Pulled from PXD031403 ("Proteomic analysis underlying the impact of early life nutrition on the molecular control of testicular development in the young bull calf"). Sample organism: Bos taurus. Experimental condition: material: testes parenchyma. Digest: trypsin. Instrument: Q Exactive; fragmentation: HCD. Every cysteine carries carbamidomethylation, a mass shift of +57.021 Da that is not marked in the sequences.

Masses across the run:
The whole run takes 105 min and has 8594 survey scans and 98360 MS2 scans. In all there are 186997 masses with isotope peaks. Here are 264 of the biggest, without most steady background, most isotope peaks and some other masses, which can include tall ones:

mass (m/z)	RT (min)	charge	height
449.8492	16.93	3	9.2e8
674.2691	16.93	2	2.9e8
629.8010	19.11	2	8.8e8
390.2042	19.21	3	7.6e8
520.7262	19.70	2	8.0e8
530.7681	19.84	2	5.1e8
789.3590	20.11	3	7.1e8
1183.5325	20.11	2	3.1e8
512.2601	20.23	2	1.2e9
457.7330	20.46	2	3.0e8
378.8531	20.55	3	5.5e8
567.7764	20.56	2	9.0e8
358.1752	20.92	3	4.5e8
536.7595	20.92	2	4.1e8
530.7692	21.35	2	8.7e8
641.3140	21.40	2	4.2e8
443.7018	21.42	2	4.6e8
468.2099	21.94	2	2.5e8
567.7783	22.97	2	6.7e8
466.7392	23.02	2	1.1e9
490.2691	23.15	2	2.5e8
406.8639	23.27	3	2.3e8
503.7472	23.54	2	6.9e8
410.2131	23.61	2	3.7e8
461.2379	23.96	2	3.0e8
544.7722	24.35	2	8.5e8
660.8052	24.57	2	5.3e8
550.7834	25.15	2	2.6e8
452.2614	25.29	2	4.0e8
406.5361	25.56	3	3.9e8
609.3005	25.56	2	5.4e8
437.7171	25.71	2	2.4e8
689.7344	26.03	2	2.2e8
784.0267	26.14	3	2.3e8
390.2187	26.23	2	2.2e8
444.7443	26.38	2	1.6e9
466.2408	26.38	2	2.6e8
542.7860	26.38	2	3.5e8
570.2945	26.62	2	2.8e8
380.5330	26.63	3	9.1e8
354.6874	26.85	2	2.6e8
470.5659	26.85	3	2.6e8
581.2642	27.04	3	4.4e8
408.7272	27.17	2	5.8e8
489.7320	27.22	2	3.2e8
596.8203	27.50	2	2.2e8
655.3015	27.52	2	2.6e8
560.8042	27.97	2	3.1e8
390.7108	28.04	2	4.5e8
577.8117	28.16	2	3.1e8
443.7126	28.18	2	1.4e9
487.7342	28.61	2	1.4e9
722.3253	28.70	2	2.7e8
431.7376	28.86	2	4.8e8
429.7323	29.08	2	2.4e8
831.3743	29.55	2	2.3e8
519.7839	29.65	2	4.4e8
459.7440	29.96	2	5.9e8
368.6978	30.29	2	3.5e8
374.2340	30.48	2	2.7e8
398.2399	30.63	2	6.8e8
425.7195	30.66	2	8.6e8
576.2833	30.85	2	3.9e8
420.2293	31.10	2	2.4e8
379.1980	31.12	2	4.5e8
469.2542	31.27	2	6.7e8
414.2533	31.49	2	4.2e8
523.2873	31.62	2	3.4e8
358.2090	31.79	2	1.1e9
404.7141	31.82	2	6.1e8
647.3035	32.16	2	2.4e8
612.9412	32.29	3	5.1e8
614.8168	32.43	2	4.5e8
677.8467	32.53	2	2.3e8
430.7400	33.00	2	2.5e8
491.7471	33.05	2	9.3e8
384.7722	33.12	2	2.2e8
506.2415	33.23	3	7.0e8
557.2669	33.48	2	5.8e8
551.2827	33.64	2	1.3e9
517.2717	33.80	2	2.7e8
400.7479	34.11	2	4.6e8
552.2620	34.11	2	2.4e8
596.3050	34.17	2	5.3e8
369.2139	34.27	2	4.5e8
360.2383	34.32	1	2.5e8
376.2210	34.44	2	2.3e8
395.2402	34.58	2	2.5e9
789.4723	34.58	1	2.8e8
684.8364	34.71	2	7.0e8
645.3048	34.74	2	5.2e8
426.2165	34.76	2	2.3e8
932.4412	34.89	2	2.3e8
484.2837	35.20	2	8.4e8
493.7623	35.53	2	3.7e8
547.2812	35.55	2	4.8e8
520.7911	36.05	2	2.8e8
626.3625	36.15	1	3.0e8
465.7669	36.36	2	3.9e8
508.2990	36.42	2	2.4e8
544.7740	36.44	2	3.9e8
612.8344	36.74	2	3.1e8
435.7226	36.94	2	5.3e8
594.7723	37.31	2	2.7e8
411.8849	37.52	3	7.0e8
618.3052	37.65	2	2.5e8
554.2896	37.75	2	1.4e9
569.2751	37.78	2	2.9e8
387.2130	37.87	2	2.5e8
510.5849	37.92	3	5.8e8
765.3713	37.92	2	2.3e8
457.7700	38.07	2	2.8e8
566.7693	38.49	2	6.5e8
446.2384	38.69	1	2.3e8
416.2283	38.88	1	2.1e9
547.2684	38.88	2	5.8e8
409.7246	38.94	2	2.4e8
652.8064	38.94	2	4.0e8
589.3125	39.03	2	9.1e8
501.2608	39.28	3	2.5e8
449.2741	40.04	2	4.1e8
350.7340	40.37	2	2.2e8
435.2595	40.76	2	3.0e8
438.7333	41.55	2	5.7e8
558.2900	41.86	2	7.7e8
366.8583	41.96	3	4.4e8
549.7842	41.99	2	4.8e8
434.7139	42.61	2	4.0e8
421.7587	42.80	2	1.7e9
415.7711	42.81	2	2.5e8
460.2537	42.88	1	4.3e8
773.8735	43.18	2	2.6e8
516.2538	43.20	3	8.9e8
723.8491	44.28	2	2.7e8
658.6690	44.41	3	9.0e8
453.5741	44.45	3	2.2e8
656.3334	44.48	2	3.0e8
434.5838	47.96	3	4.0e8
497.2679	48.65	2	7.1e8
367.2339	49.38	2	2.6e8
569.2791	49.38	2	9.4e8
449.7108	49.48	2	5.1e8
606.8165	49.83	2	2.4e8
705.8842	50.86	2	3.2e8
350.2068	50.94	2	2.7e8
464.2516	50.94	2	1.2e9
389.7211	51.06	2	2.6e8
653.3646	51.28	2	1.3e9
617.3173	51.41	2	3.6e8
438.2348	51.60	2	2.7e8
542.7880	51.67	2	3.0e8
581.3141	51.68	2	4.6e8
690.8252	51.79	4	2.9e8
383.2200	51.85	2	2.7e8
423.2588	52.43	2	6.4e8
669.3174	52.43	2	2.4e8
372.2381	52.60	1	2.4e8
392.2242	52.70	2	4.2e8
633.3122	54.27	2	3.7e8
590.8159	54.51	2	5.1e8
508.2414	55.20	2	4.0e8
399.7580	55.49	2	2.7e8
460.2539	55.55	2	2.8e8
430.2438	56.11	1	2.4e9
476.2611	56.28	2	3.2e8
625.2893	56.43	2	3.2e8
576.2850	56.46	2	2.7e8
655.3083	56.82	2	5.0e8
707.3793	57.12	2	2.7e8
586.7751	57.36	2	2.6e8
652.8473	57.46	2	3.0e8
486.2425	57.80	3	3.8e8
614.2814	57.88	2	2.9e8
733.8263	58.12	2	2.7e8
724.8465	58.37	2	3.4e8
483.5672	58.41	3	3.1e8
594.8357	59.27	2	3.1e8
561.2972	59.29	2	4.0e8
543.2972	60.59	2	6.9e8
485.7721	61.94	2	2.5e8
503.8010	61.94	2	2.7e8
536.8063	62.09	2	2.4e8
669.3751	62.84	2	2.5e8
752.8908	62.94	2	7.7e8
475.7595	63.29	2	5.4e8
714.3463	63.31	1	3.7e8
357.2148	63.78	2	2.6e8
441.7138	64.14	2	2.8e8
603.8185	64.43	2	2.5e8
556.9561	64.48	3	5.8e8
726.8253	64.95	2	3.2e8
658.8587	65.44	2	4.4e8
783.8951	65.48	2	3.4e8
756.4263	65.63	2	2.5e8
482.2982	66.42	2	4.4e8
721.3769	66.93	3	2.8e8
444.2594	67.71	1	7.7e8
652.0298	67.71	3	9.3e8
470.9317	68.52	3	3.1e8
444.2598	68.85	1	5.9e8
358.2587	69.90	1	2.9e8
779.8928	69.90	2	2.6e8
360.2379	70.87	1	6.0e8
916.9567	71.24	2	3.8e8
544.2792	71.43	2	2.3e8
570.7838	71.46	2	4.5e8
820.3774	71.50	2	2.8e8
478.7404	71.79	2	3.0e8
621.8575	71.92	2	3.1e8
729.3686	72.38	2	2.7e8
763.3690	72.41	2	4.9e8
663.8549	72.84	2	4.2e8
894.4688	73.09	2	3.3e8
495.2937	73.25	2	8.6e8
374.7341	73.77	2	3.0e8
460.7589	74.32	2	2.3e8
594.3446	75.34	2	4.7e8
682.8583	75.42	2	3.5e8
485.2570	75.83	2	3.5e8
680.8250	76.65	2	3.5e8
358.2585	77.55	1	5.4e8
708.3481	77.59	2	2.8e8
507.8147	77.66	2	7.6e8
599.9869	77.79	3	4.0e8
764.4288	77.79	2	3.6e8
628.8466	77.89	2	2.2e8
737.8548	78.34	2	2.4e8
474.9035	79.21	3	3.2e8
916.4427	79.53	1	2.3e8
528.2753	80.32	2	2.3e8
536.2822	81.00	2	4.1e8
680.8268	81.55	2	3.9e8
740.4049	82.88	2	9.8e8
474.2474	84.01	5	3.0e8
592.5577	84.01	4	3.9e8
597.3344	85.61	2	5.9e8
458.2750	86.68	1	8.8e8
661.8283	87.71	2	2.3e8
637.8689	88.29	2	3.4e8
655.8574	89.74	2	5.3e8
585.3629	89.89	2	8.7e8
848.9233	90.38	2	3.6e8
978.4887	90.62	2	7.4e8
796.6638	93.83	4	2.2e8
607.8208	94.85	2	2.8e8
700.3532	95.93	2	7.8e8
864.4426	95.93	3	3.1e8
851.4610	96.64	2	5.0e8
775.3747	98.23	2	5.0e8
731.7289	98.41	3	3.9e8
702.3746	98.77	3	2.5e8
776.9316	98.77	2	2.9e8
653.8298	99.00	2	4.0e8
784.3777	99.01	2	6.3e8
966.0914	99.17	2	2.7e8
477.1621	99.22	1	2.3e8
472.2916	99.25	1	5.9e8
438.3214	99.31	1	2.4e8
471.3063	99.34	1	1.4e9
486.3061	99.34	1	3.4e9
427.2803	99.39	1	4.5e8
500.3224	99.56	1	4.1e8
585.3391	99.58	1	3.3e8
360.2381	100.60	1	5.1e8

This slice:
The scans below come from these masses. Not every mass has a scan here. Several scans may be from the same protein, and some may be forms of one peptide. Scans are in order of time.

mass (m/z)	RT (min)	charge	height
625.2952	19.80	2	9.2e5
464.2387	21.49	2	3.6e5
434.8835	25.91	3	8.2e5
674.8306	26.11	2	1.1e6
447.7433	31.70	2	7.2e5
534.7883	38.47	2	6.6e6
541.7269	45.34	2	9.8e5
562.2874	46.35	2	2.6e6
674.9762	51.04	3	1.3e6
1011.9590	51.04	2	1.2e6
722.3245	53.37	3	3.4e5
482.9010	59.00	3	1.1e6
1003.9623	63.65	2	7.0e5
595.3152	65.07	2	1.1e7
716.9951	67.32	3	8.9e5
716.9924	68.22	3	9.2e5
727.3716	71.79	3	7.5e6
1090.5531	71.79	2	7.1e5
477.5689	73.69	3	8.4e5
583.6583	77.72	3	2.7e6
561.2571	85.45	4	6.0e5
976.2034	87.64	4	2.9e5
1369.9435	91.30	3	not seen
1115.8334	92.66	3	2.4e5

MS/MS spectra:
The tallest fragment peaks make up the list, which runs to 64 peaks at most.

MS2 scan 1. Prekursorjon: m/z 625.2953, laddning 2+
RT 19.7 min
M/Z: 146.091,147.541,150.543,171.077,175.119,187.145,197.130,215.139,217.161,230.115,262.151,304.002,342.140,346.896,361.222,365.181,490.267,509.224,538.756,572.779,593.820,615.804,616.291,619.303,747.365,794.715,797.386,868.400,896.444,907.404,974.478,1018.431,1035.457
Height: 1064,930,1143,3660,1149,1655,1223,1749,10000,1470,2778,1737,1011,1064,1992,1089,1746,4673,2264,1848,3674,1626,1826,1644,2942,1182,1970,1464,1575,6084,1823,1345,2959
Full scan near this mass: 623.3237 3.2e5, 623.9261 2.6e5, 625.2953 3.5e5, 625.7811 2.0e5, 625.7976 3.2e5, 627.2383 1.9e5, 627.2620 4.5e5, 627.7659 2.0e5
Rank 1: LTQCQEEVSR (99%)
Peaks accounted for:
907.404,y7+
509.224,y8-H2O++
1035.457,y8+
747.365,y6+
262.151,y2+
361.222,y3+
616.291,parent-H2O++
215.139,b2+
490.267,y4+
187.145,a2+
619.303,y5+
230.115,internal-TQ
1018.431,y8-NH3+
197.130,b2-H2O+
175.119,y1+
365.181,y6-H2O++

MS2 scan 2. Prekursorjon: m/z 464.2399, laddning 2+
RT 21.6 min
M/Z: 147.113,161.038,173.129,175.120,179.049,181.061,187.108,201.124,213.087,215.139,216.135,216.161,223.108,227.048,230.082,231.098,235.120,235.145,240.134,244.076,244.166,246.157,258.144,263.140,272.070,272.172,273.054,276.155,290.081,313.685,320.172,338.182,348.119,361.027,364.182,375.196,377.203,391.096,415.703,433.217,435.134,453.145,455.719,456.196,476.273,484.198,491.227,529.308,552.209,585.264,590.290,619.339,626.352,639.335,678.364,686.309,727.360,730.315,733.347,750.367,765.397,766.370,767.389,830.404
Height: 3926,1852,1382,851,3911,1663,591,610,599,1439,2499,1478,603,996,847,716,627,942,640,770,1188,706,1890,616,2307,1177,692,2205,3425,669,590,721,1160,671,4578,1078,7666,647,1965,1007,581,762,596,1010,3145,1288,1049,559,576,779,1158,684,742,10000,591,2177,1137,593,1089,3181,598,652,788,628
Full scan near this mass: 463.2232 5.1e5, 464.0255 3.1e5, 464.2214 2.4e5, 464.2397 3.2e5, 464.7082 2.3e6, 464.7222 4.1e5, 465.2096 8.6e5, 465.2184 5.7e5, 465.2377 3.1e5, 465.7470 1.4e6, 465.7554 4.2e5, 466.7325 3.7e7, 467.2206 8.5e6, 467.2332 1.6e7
Rank 1: SIHVSCPK (98%)
Peaks accounted for:
364.182,y6++
147.113,y1+
173.129,a2+
244.166,y2+
727.360,y6+
491.227,y4+
338.182,b3+
201.124,b2+
320.172,b3-H2O+

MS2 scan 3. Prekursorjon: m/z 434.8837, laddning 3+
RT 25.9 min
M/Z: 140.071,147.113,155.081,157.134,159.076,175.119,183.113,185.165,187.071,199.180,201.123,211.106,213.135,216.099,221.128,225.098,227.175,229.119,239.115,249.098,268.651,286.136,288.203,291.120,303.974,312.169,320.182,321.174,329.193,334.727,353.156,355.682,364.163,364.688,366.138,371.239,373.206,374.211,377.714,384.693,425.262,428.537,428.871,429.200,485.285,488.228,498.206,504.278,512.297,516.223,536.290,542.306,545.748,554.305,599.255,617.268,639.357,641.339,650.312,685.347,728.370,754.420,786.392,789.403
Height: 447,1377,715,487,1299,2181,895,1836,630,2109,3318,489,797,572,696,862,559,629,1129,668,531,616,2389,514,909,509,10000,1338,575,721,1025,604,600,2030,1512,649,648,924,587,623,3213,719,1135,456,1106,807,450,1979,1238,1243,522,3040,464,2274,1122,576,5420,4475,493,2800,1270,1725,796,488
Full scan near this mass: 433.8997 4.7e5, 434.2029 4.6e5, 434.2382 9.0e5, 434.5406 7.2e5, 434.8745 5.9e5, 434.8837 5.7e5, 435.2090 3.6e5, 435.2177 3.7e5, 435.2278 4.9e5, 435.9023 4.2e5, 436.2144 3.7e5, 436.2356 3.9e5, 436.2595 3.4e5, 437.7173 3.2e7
Rank 1: LVDADGM[+15.9949]TSLHK (90%)
Peaks accounted for:
185.165,a2+
147.113,y1+
488.228,y9++
364.163,y10+++
789.403,y7+
545.748,y10++
429.200,parent-NH3+++
Likely also present: HTNYTMEHIR (3+, m/z 434.54): y1+ 175.119, b2+ 239.115, y2+ 288.203, b3+ 353.156, y3+ 425.262, b4+ 516.223, y4+ 554.305, b5+ 617.268, y5+ 685.347, y6+ 786.392

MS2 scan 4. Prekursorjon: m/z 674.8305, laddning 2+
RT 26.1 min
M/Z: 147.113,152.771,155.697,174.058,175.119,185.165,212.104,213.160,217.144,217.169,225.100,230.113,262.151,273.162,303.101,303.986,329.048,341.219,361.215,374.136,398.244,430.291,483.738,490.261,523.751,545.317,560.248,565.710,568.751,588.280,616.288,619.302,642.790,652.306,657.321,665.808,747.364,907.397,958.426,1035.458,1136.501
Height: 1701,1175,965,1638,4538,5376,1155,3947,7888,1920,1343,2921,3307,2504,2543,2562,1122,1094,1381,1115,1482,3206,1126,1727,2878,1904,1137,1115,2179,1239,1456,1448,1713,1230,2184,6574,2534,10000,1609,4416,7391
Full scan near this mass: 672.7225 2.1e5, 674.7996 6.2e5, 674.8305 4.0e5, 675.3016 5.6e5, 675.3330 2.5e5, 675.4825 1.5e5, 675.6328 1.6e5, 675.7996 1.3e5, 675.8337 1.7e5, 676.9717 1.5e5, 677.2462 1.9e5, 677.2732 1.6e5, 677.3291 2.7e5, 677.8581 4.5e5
Compared with scan 1, this peptide measures about 99.07 Da heavier. Recurring here: that scan's y1+, y2+, y3+, y4+, y5+, y6+, y7+ and y8+.
Rank 1: VLTQCQEEVSR (99%)
Peaks accounted for:
907.397,y7+
1136.501,y9+
185.165,a2+
175.119,y1+
1035.458,y8+
213.160,b2+
262.151,y2+
230.113,internal-TQ
747.364,y6+
568.751,y9++
490.261,y4+
616.288,y10-H2O++
619.302,y5+
361.215,y3+
212.104,internal-TQ-H2O
560.248,y9-NH3++

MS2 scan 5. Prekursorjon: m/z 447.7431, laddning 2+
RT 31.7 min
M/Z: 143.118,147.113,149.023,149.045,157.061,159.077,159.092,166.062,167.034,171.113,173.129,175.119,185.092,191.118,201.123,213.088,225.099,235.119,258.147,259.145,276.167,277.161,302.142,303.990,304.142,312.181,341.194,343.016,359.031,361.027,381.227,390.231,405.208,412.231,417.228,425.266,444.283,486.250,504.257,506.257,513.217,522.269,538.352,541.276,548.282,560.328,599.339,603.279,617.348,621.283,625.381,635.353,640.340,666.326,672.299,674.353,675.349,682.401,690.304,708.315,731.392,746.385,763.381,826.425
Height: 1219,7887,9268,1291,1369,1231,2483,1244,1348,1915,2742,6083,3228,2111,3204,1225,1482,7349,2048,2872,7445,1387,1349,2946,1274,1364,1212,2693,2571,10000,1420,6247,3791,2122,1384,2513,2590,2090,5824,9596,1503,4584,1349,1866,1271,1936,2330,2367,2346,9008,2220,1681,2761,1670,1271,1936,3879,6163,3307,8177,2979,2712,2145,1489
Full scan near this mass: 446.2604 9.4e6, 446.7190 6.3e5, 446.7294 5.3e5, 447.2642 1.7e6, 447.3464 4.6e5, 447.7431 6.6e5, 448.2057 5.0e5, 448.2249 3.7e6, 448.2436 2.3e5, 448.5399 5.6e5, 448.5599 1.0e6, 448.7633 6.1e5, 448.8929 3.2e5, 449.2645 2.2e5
Rank 1: DPGSILHR (99%)
Peaks accounted for:
390.231,y7++
682.401,y6+
175.119,y1+
185.092,a2+
425.266,y3+
625.381,y5+
381.227,y7-H2O++
312.181,y2+
538.352,y4+
213.088,b2+

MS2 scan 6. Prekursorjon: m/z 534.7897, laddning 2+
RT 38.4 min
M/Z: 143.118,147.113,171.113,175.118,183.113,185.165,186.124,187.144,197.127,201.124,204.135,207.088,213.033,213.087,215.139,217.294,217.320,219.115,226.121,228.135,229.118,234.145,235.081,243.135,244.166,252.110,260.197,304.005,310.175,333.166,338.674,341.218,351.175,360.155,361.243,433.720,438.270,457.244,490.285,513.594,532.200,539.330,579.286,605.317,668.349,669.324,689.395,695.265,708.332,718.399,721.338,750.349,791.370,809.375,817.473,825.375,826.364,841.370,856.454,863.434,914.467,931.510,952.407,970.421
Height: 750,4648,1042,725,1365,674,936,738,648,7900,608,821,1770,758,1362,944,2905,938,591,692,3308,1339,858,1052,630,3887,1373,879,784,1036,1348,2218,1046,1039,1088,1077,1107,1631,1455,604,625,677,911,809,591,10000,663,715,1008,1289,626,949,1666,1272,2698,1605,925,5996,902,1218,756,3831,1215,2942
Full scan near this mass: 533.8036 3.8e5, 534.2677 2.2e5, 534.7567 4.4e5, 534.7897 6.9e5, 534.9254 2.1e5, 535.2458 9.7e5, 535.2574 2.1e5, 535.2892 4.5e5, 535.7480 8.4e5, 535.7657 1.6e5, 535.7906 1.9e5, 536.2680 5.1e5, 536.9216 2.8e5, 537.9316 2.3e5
Rank 1: HNVIDETLK (99%)
Peaks accounted for:
147.113,y1+
252.110,b2+
931.510,y8+
817.473,y7+
791.370,b7-H2O+
457.244,y8-H2O++
490.285,y4+
260.197,y2+
718.399,y6+
809.375,b7+
361.243,y3+
351.175,b3+
333.166,b3-H2O+
708.332,b6+
579.286,b5+
235.081,b2-NH3+
605.317,y5+
914.467,y8-NH3+

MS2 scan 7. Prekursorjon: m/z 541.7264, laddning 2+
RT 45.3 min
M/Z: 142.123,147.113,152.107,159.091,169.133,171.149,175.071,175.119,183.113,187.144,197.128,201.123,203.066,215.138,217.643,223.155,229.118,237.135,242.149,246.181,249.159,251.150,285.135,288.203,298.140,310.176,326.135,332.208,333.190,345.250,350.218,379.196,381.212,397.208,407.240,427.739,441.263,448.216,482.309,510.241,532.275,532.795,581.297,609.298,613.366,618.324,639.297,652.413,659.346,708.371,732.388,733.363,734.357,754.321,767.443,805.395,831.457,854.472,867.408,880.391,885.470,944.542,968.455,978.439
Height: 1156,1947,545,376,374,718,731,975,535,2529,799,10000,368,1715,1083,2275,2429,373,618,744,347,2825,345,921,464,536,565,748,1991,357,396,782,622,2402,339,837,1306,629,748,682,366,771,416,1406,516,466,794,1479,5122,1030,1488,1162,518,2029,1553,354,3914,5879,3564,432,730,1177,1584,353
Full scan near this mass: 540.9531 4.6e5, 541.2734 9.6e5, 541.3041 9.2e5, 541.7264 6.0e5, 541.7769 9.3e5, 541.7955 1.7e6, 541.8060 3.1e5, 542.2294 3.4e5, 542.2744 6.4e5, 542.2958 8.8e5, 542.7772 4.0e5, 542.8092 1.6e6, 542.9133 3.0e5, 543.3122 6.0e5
Rank 1: DSM[+15.9949]DGLDWK (90%)
Peaks accounted for:
333.190,y2+
147.113,y1+
733.363,y6+
175.071,a2+
448.216,y3+
618.324,y5+
880.391,y7+
159.091,imm. W
203.066,b2+
Likely also present: DLSDGIHVVK (2+, m/z 541.80): b2+ 229.118, y2+ 246.181, y3+ 345.250, y4+ 482.309, y6+ 652.413, y7+ 767.443, y8+ 854.472

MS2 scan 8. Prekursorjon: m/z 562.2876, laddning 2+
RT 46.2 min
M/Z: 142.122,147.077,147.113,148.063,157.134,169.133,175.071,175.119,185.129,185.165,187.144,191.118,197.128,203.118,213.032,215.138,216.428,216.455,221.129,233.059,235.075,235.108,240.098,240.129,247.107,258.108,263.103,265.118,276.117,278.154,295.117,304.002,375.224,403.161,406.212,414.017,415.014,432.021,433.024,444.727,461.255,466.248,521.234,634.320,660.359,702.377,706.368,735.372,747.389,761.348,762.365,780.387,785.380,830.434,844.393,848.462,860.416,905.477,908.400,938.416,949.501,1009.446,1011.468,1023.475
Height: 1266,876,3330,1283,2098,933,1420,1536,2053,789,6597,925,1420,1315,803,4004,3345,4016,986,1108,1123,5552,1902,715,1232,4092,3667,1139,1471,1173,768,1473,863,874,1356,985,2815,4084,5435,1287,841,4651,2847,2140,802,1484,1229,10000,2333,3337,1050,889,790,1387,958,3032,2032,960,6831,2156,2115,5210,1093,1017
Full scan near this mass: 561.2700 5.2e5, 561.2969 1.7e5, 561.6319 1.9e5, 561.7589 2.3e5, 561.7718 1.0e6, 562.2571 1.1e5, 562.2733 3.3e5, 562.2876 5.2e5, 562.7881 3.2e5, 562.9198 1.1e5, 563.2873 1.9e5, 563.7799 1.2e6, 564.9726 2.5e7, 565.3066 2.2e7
Rank 1: SSTITLDQMK (99%)
Peaks accounted for:
735.372,y6+
466.248,y8-H2O++
258.108,b3-H2O+
147.113,y1+
848.462,y7+
521.234,y4+
634.320,y5+
949.501,y8+
276.117,b3+
175.071,b2+
830.434,y7-H2O+
406.212,y3+
278.154,y2+
147.077,a2+

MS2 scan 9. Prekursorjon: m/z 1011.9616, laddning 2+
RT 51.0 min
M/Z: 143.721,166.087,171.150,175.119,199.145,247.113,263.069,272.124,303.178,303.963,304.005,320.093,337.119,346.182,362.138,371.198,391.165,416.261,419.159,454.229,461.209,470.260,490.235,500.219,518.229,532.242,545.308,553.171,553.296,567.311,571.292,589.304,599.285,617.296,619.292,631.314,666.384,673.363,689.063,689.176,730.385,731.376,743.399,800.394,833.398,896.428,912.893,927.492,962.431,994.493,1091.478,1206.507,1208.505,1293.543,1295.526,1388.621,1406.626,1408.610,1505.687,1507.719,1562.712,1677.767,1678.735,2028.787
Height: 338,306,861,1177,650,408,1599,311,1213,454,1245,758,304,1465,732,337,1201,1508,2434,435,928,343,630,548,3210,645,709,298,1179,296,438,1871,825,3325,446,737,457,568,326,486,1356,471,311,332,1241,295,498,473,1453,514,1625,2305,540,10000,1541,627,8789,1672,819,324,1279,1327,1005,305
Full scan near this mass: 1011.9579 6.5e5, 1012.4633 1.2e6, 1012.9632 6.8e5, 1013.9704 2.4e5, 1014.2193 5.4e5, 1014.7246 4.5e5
Rank 1: VVM[+15.9949]DGVISDEECQELQR (99%)
Peaks accounted for:
1293.543,y10+
1406.626,y11+
617.296,b6+
518.229,b5+
419.159,internal-VM[+15.9949]DG
1206.507,y9+
589.304,a6+
1091.478,y8+
263.069,internal-M[+15.9949]D
416.261,y3+
346.182,b3+
962.431,y7+
730.385,b7+
1677.767,y14+
1562.712,y13+
833.398,y6+
303.178,y2+
553.296,b6-CH4SO+
175.119,y1+
461.209,b4+
171.150,a2+
599.285,b6-H2O+
1505.687,y12+
320.093,internal-M[+15.9949]DG
362.138,internal-VM[+15.9949]D
545.308,y4+
199.145,b2+
490.235,a5+
1388.621,y11-H2O+
673.363,y5+
500.219,b5-H2O+
912.893,y15++
666.384,b7-CH4SO+
454.229,b5-CH4SO+
247.113,internal-VM[+15.9949]
272.124,internal-DGV

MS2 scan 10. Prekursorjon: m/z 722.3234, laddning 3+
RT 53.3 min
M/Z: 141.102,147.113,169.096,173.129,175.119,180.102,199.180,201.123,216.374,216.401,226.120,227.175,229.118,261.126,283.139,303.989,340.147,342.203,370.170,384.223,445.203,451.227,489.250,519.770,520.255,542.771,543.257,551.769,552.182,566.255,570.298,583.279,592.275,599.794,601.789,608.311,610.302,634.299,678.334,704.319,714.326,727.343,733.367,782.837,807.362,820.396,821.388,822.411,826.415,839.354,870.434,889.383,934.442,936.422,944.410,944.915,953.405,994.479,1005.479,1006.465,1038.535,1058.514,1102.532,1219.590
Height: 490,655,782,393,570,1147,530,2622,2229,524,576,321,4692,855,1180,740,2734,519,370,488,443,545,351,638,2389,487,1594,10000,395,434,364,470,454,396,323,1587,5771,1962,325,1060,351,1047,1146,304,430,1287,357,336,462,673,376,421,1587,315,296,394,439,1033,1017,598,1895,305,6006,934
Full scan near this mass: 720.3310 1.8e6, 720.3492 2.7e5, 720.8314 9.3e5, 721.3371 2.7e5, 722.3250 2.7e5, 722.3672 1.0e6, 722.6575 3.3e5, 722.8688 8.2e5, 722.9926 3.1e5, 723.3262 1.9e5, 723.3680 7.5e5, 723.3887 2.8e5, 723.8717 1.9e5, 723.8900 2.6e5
Rank 1: IM[+15.9949]QVNGWDM[+15.9949]TMVTHDQAR (65%); or IM[+15.9949]QVNGWDMTM[+15.9949]VTHDQAR (20%)
Peaks accounted for, taking the likeliest candidate:
727.343,y6+
261.126,b2+
839.354,y14++
175.119,y1+
826.415,y7+
807.362,y14-CH4SO++
944.915,y16-NH3++ isotope
489.250,y4+
1058.514,y9+
944.410,y16-NH3++
Likely also present: DLLPANSVNPM[+15.9949]TR (2+, m/z 722.37): b2+ 229.118, b3+ 342.203, y4+ 520.255, y5+ 634.299, y6+ 733.367, y7+ 820.396, y8+ 934.442, y9+ 1005.479, y10+ 1102.532

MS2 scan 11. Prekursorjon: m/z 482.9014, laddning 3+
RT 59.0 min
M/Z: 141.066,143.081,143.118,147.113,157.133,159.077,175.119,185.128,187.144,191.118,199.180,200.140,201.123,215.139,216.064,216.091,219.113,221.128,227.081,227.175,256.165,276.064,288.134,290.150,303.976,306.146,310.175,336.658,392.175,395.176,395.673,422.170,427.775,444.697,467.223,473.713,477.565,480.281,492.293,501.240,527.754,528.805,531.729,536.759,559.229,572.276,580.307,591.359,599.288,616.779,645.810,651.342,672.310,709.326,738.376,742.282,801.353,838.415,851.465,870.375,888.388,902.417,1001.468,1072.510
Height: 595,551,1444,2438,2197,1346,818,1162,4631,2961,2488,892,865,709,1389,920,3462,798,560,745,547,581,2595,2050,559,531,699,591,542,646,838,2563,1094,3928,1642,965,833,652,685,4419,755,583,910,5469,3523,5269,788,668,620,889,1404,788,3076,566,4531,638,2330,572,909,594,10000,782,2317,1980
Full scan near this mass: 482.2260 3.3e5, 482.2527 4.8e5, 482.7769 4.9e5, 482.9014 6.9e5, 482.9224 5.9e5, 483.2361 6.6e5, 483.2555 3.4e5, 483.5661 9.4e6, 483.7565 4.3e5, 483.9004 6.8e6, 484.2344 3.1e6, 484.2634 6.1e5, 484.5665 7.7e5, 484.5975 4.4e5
Rank 1: TLGLCGM[+15.9949]VWEHK (90%)
Peaks accounted for:
187.144,a2+
147.113,y1+
531.729,y8++
616.779,y10++
902.417,y7+
215.139,b2+
599.288,y4+
838.415,y7-CH4SO+

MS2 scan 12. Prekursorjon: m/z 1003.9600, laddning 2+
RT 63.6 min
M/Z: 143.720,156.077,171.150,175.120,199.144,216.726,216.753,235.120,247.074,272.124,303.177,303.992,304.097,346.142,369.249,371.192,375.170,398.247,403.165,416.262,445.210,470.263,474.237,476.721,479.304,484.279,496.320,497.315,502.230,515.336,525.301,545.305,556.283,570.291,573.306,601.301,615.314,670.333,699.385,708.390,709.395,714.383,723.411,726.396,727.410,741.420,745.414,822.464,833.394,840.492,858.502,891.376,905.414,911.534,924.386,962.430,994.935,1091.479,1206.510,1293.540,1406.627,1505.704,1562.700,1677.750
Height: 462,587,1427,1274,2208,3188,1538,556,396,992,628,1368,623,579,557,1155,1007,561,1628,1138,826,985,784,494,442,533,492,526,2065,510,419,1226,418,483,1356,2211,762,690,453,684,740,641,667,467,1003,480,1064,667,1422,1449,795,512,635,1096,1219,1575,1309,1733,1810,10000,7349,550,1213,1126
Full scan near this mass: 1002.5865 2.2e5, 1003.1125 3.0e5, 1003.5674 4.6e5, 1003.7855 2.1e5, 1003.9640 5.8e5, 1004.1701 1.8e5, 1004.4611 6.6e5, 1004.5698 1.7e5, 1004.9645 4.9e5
Against scan 9, the neutral mass is about 16.00 Da lighter. The peaks in common include scan 9's y7+, y8+, y9+, y10+, y11+, y12+, y13+ and y14+. Shifted by that mass: scan 9's b4+ to 445.210, b5+ to 502.230, b6+ to 601.301, b7+ to 714.383.
Rank 1: VVMDGVISDEECQELQR (99%)
Peaks accounted for:
1293.540,y10+
1406.627,y11+
601.301,b6+
199.144,b2+
502.230,b5+
1206.510,y9+
1091.479,y8+
403.165,internal-VMDG
962.430,y7+
171.150,a2+
833.394,y6+
573.306,a6+
175.120,y1+
545.305,y4+
1562.700,y13+
371.192,internal-QEL
416.262,y3+
1677.750,y14+
272.124,internal-DGV
445.210,b4+
474.237,a5+
714.383,b7+
303.177,y2+
304.097,internal-MDG
346.142,internal-VMD
1505.704,y12+
247.074,internal-MD

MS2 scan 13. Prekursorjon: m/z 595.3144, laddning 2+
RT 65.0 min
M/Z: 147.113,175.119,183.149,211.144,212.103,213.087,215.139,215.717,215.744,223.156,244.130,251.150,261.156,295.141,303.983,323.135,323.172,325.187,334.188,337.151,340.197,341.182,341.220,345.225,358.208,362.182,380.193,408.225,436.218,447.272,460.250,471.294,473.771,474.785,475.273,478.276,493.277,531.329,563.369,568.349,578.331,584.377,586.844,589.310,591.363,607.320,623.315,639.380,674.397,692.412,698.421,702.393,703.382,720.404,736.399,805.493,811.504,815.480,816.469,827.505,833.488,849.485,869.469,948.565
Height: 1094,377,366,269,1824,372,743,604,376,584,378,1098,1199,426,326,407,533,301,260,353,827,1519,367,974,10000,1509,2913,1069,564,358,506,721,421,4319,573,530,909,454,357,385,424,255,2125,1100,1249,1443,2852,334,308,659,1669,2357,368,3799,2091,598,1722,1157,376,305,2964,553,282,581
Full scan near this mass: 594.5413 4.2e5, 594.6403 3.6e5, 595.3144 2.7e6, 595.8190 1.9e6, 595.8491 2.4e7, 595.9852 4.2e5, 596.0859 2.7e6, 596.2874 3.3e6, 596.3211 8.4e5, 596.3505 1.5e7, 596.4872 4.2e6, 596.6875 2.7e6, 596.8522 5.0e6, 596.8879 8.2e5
Rank 1: EGGPLLYDGIR (90%)
Peaks accounted for:
623.315,y5+
736.399,y6+
345.225,y3+
493.277,y9-H2O++
436.218,b5-H2O+
849.485,y7+
460.250,y4+
473.771,y8++
323.135,b4-H2O+
175.119,y1+

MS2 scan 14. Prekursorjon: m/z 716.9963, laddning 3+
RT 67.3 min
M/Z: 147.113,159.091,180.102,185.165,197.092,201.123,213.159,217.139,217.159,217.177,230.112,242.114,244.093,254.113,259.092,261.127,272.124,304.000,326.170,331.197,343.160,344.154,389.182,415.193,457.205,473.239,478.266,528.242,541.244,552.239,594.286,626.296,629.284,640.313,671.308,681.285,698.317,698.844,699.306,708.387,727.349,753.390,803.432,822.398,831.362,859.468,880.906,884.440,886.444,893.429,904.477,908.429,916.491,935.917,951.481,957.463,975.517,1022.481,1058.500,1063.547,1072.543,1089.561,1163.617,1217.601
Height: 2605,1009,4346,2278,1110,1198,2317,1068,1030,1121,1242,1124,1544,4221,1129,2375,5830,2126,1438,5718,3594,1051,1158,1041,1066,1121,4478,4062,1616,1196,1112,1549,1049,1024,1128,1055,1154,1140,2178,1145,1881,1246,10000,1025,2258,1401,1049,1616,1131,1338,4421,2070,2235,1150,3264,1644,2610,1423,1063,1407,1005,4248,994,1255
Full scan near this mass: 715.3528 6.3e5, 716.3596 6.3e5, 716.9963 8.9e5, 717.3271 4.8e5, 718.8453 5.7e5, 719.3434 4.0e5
Rank 1: IM[+15.9949]QVNGWDMTMVTHDQAR (90%)
Peaks accounted for:
261.127,b2+
831.362,y14++
727.349,y6+
957.463,y8+
626.296,y5+
389.182,b3+
935.917,y16-H2O++
1058.500,y9+
880.906,y15++
159.091,imm. W

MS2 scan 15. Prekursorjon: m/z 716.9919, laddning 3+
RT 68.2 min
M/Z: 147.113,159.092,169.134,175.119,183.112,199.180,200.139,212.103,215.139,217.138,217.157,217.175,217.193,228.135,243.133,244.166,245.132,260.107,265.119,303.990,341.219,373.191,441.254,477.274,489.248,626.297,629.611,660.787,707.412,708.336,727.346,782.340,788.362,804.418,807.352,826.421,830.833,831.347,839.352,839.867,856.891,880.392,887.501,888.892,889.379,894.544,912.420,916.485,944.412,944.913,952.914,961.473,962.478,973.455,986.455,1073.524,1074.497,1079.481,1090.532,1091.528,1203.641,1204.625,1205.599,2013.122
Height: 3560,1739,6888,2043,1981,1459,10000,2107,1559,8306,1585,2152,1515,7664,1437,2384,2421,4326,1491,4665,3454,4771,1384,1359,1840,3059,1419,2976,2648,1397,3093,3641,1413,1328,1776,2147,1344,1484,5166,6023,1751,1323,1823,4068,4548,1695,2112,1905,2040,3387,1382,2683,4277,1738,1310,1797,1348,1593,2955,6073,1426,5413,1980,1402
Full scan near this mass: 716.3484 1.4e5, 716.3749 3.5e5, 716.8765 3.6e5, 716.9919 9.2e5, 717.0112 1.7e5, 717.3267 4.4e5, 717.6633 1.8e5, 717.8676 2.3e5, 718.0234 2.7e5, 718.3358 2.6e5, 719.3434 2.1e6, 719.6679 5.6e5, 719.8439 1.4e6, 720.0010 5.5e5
Rank 1: IMQVNGWDMTM[+15.9949]VTHDQAR (98%)
Peaks accounted for:
217.138,a2+
839.352,y14++
373.191,b3+
888.892,y15++
782.340,y13++
727.346,y6+
626.297,y5+
660.787,y11++
245.132,b2+
826.421,y7+
175.119,y1+
944.412,b8+
489.248,y4+
856.891,y15-CH4SO++
159.092,imm. W
973.455,y8+
952.914,y16++
1074.497,y9+
830.833,y14-NH3++
880.392,y15-NH3++

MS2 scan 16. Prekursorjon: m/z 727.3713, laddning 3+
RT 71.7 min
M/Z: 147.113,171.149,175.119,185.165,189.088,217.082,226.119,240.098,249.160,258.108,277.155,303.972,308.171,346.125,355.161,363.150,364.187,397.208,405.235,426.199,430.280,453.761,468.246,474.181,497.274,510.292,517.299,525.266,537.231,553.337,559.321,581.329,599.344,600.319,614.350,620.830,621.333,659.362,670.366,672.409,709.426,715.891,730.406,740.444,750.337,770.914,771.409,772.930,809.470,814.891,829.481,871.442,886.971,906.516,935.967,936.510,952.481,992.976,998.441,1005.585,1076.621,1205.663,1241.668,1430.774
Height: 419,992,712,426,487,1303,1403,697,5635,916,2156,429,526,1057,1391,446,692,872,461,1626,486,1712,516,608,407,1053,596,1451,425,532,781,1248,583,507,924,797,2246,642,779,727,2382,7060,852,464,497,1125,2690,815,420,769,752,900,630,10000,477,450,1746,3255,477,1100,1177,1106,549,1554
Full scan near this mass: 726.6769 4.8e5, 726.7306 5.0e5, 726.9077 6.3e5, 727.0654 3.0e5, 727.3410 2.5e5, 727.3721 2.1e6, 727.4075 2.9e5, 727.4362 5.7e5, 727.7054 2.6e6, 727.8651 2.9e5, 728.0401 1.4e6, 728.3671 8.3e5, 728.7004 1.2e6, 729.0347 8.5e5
Rank 1: LYSEEQPQEAVPHLEAALR (99%)
Peaks accounted for:
906.516,y8+
715.891,y13++
249.160,a2+
771.409,y14-NH3++
277.155,b2+
952.481,y17++
453.761,y8++
426.199,internal-PQEA
1430.774,y13+
525.266,internal-PQEAV
226.119,internal-QP
355.161,internal-EQP
217.082,internal-SE
1076.621,y10+
770.914,y14-H2O++
1205.663,y11+
1005.585,y9+
346.125,internal-SEE
258.108,internal-EQ
397.208,internal-EAVP
559.321,y5+
672.409,y6+
175.119,y1+
240.098,internal-EQ-H2O
364.187,b3+
474.181,internal-SEEQ
750.337,b6+
189.088,internal-SE-CO
430.280,y4+
405.235,y7++
809.470,y7+

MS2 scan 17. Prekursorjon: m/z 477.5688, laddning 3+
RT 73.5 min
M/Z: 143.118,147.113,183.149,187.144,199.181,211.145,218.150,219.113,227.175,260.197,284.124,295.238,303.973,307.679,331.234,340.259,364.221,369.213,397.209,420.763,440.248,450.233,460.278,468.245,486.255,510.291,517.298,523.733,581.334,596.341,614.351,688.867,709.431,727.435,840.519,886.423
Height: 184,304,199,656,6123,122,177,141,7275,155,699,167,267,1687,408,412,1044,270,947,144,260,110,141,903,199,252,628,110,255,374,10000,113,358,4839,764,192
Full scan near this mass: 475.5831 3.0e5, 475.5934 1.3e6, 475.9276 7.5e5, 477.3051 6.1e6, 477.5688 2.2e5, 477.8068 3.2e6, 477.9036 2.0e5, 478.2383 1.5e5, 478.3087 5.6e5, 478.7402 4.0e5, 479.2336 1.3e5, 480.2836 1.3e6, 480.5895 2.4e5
Relative to scan 11, the neutral mass is about 16.00 Da lighter. Shared peaks include that scan's y1+. Moved by the same mass, divided by the ion's charge: that scan's y7+ to 886.423, y8++ to 523.733.
Rank 1: TLGLCGMVWEHK (90%)
Peaks accounted for:
187.144,a2+
147.113,y1+
886.423,y7+
523.733,y8++

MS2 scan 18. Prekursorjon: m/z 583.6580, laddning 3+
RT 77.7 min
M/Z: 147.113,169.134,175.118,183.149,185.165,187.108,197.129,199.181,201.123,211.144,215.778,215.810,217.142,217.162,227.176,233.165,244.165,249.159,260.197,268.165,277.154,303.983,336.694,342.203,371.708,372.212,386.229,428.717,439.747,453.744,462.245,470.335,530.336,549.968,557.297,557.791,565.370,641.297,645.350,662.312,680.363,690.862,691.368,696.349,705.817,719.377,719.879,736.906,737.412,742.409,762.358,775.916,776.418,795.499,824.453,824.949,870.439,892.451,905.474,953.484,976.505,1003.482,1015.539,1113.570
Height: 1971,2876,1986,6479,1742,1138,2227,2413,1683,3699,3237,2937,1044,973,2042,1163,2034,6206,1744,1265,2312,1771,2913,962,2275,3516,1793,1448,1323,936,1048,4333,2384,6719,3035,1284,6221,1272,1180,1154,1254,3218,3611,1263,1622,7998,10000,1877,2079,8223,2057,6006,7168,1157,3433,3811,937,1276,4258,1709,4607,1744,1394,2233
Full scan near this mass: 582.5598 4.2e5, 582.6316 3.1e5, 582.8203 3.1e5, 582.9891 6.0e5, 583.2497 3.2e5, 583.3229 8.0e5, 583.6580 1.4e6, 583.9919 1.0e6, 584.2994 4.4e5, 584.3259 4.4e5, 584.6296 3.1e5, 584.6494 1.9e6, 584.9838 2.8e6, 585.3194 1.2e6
Rank 1: YLISDQPHPIDPLLK (90%)
Peaks accounted for:
249.159,a2+
470.335,y4+
277.154,b2+
737.412,y13++ isotope
147.113,y1+
736.906,y13++
260.197,y2+
680.363,y12++
795.499,y7+
Likely also present: VPLGPGLHAYPDELIR (3+, m/z 582.99): y1+ 175.118, b2+ 197.129, y6+ 742.409, y7+ 905.474, y8+ 976.505, y9+ 1113.570

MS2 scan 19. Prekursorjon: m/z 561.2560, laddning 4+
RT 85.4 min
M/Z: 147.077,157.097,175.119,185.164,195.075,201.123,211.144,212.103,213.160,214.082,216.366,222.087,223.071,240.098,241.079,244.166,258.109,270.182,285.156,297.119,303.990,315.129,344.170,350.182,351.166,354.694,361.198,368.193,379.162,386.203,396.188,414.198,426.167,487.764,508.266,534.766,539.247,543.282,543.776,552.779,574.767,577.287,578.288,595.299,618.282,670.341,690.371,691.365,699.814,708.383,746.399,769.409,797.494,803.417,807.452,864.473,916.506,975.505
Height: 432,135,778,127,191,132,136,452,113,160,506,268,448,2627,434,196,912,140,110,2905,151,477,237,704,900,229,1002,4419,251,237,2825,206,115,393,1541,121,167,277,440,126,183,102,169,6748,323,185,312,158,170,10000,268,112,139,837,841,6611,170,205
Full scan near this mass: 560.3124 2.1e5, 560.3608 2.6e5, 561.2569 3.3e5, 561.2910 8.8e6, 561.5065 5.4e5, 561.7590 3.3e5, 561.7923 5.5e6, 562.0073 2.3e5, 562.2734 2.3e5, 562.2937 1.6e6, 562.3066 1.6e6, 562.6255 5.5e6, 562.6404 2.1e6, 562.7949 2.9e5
Rank 1: YFDFLSAYSAVN[+0.9840]QGHCHPK (45%); or YFDFLSAYSAVNQ[+0.9840]GHCHPK (20%)
Peaks accounted for, taking the likeliest candidate:
618.282,y11++
244.166,y2+
574.767,y10++
699.814,y12++
539.247,y9++
426.167,b3+

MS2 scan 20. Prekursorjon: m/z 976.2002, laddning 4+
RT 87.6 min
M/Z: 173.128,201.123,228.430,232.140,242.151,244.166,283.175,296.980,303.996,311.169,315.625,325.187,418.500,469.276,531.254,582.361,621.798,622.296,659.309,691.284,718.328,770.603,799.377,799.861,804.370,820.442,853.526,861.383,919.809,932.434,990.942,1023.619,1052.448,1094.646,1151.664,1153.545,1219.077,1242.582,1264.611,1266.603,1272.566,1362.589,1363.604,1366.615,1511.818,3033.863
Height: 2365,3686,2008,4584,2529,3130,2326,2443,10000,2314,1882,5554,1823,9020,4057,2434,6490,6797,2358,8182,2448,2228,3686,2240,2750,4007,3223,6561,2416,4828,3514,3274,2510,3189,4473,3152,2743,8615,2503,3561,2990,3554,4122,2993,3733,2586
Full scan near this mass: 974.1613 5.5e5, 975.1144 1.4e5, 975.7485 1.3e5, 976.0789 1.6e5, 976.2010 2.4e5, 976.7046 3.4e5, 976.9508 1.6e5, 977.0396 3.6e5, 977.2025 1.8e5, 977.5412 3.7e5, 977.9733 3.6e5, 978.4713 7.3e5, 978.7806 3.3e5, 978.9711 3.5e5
Rank 1: GLAPLHWADDDGNPTEQYPLNPNGSPGGVAGICSPDGR (90%)
Peaks accounted for:
1242.582,y13+
691.284,y6+
622.296,y13++ isotope
861.383,y8+
621.798,y13++
325.187,internal-PLN
932.434,y9+
232.140,y2+
531.254,y5+
799.377,y17++
1362.589,b13+
990.942,b18++
804.370,y7+
242.151,b3+

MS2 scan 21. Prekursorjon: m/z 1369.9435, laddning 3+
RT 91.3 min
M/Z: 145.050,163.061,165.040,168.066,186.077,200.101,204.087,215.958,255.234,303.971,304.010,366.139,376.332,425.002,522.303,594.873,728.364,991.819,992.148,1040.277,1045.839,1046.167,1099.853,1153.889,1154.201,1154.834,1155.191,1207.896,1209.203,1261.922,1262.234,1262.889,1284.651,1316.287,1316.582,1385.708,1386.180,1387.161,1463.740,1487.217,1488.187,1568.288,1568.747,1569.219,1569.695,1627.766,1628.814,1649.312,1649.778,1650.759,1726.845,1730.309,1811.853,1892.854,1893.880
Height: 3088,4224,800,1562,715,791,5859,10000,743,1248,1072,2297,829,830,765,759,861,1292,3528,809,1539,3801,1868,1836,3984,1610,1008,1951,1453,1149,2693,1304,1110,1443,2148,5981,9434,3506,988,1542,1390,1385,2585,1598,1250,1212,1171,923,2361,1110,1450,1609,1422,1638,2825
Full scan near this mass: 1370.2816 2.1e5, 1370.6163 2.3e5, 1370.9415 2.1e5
Rank 1: unidentified

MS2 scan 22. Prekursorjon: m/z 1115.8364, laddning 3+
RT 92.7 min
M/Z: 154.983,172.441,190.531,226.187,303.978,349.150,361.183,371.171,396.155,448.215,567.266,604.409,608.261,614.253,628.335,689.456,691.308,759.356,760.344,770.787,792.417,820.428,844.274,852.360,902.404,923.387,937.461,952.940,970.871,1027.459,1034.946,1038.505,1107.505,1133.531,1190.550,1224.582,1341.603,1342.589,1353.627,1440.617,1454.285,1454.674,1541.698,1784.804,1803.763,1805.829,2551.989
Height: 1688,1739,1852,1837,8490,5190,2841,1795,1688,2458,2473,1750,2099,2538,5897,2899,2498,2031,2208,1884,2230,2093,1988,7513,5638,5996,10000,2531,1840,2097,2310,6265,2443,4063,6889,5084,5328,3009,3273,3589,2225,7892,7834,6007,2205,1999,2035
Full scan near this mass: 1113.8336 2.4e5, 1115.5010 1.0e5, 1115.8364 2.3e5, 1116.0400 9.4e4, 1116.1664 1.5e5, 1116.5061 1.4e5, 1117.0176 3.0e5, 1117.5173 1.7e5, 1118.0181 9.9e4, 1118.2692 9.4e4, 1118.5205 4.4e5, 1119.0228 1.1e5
Rank 1: YSYPPLVDDDFQTPLCENGPIASEDEASSK selected as M+1 (90%)
Peaks accounted for:
1541.698,b13+
852.360,y8+
1190.550,y12+
923.387,y9+
902.404,y17++
1133.531,y11+
1440.617,b12+
952.940,y18++
567.266,y11++
608.261,b5+
820.428,b7+
371.171,internal-PLC
396.155,b3-H2O+

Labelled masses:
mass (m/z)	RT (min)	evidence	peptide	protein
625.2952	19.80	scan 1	LTQCQEEVSR	CD74
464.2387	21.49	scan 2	SIHVSCPK	PAAF1
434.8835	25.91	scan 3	LVDADGM[+15.9949]TSLHK	ANKRD39
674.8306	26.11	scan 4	VLTQCQEEVSR	CD74
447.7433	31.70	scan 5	DPGSILHR	COG6
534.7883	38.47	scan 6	HNVIDETLK	MOSPD2
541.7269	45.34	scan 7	DSM[+15.9949]DGLDWK	CD74
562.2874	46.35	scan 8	SSTITLDQMK	PDCD4
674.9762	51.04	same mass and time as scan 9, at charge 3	VVM[+15.9949]DGVISDEECQELQR	P3H1
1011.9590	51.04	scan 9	VVM[+15.9949]DGVISDEECQELQR	P3H1
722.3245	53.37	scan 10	IM[+15.9949]QVNGWDM[+15.9949]TMVTHDQAR (site uncertain)	TAX1BP3
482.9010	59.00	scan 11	TLGLCGM[+15.9949]VWEHK	CFB
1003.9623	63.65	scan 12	VVMDGVISDEECQELQR	P3H1
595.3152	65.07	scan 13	EGGPLLYDGIR	P3H1
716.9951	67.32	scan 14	IM[+15.9949]QVNGWDMTMVTHDQAR	TAX1BP3
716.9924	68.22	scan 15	IMQVNGWDMTM[+15.9949]VTHDQAR	TAX1BP3
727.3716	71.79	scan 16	LYSEEQPQEAVPHLEAALR	P3H1
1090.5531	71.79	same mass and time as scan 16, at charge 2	LYSEEQPQEAVPHLEAALR	P3H1
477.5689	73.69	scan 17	TLGLCGMVWEHK	CFB
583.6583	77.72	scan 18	YLISDQPHPIDPLLK	CAND2
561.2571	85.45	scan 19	YFDFLSAYSAVN[+0.9840]QGHCHPK (only a guess)	OAT, if the peptide is right
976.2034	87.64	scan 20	GLAPLHWADDDGNPTEQYPLNPNGSPGGVAGICSPDGR	PFAS
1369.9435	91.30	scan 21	no label	-
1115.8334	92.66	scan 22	YSYPPLVDDDFQTPLCENGPIASEDEASSK selected as M+1	MOSPD2

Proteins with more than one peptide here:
- Scans 1, 4 and 7: 3 peptides of Ia antigen-associated invariant chain (CD74, A0A3Q1MEG8). These scans cover residues 153-161 and 191-201 of its 268 residues.
- Scans 6 and 22: 2 peptides of Motile sperm domain containing 2 (MOSPD2, A0AAA9T770). These scans cover residues 61-69 and 245-274 of its 585 residues.
- Scans 9, 12, 13 and 16: 3 peptides of procollagen-proline 3-dioxygenase (P3H1, A4FUY3). These scans cover residues 215-233, 448-458 and 472-488 of its 736 residues.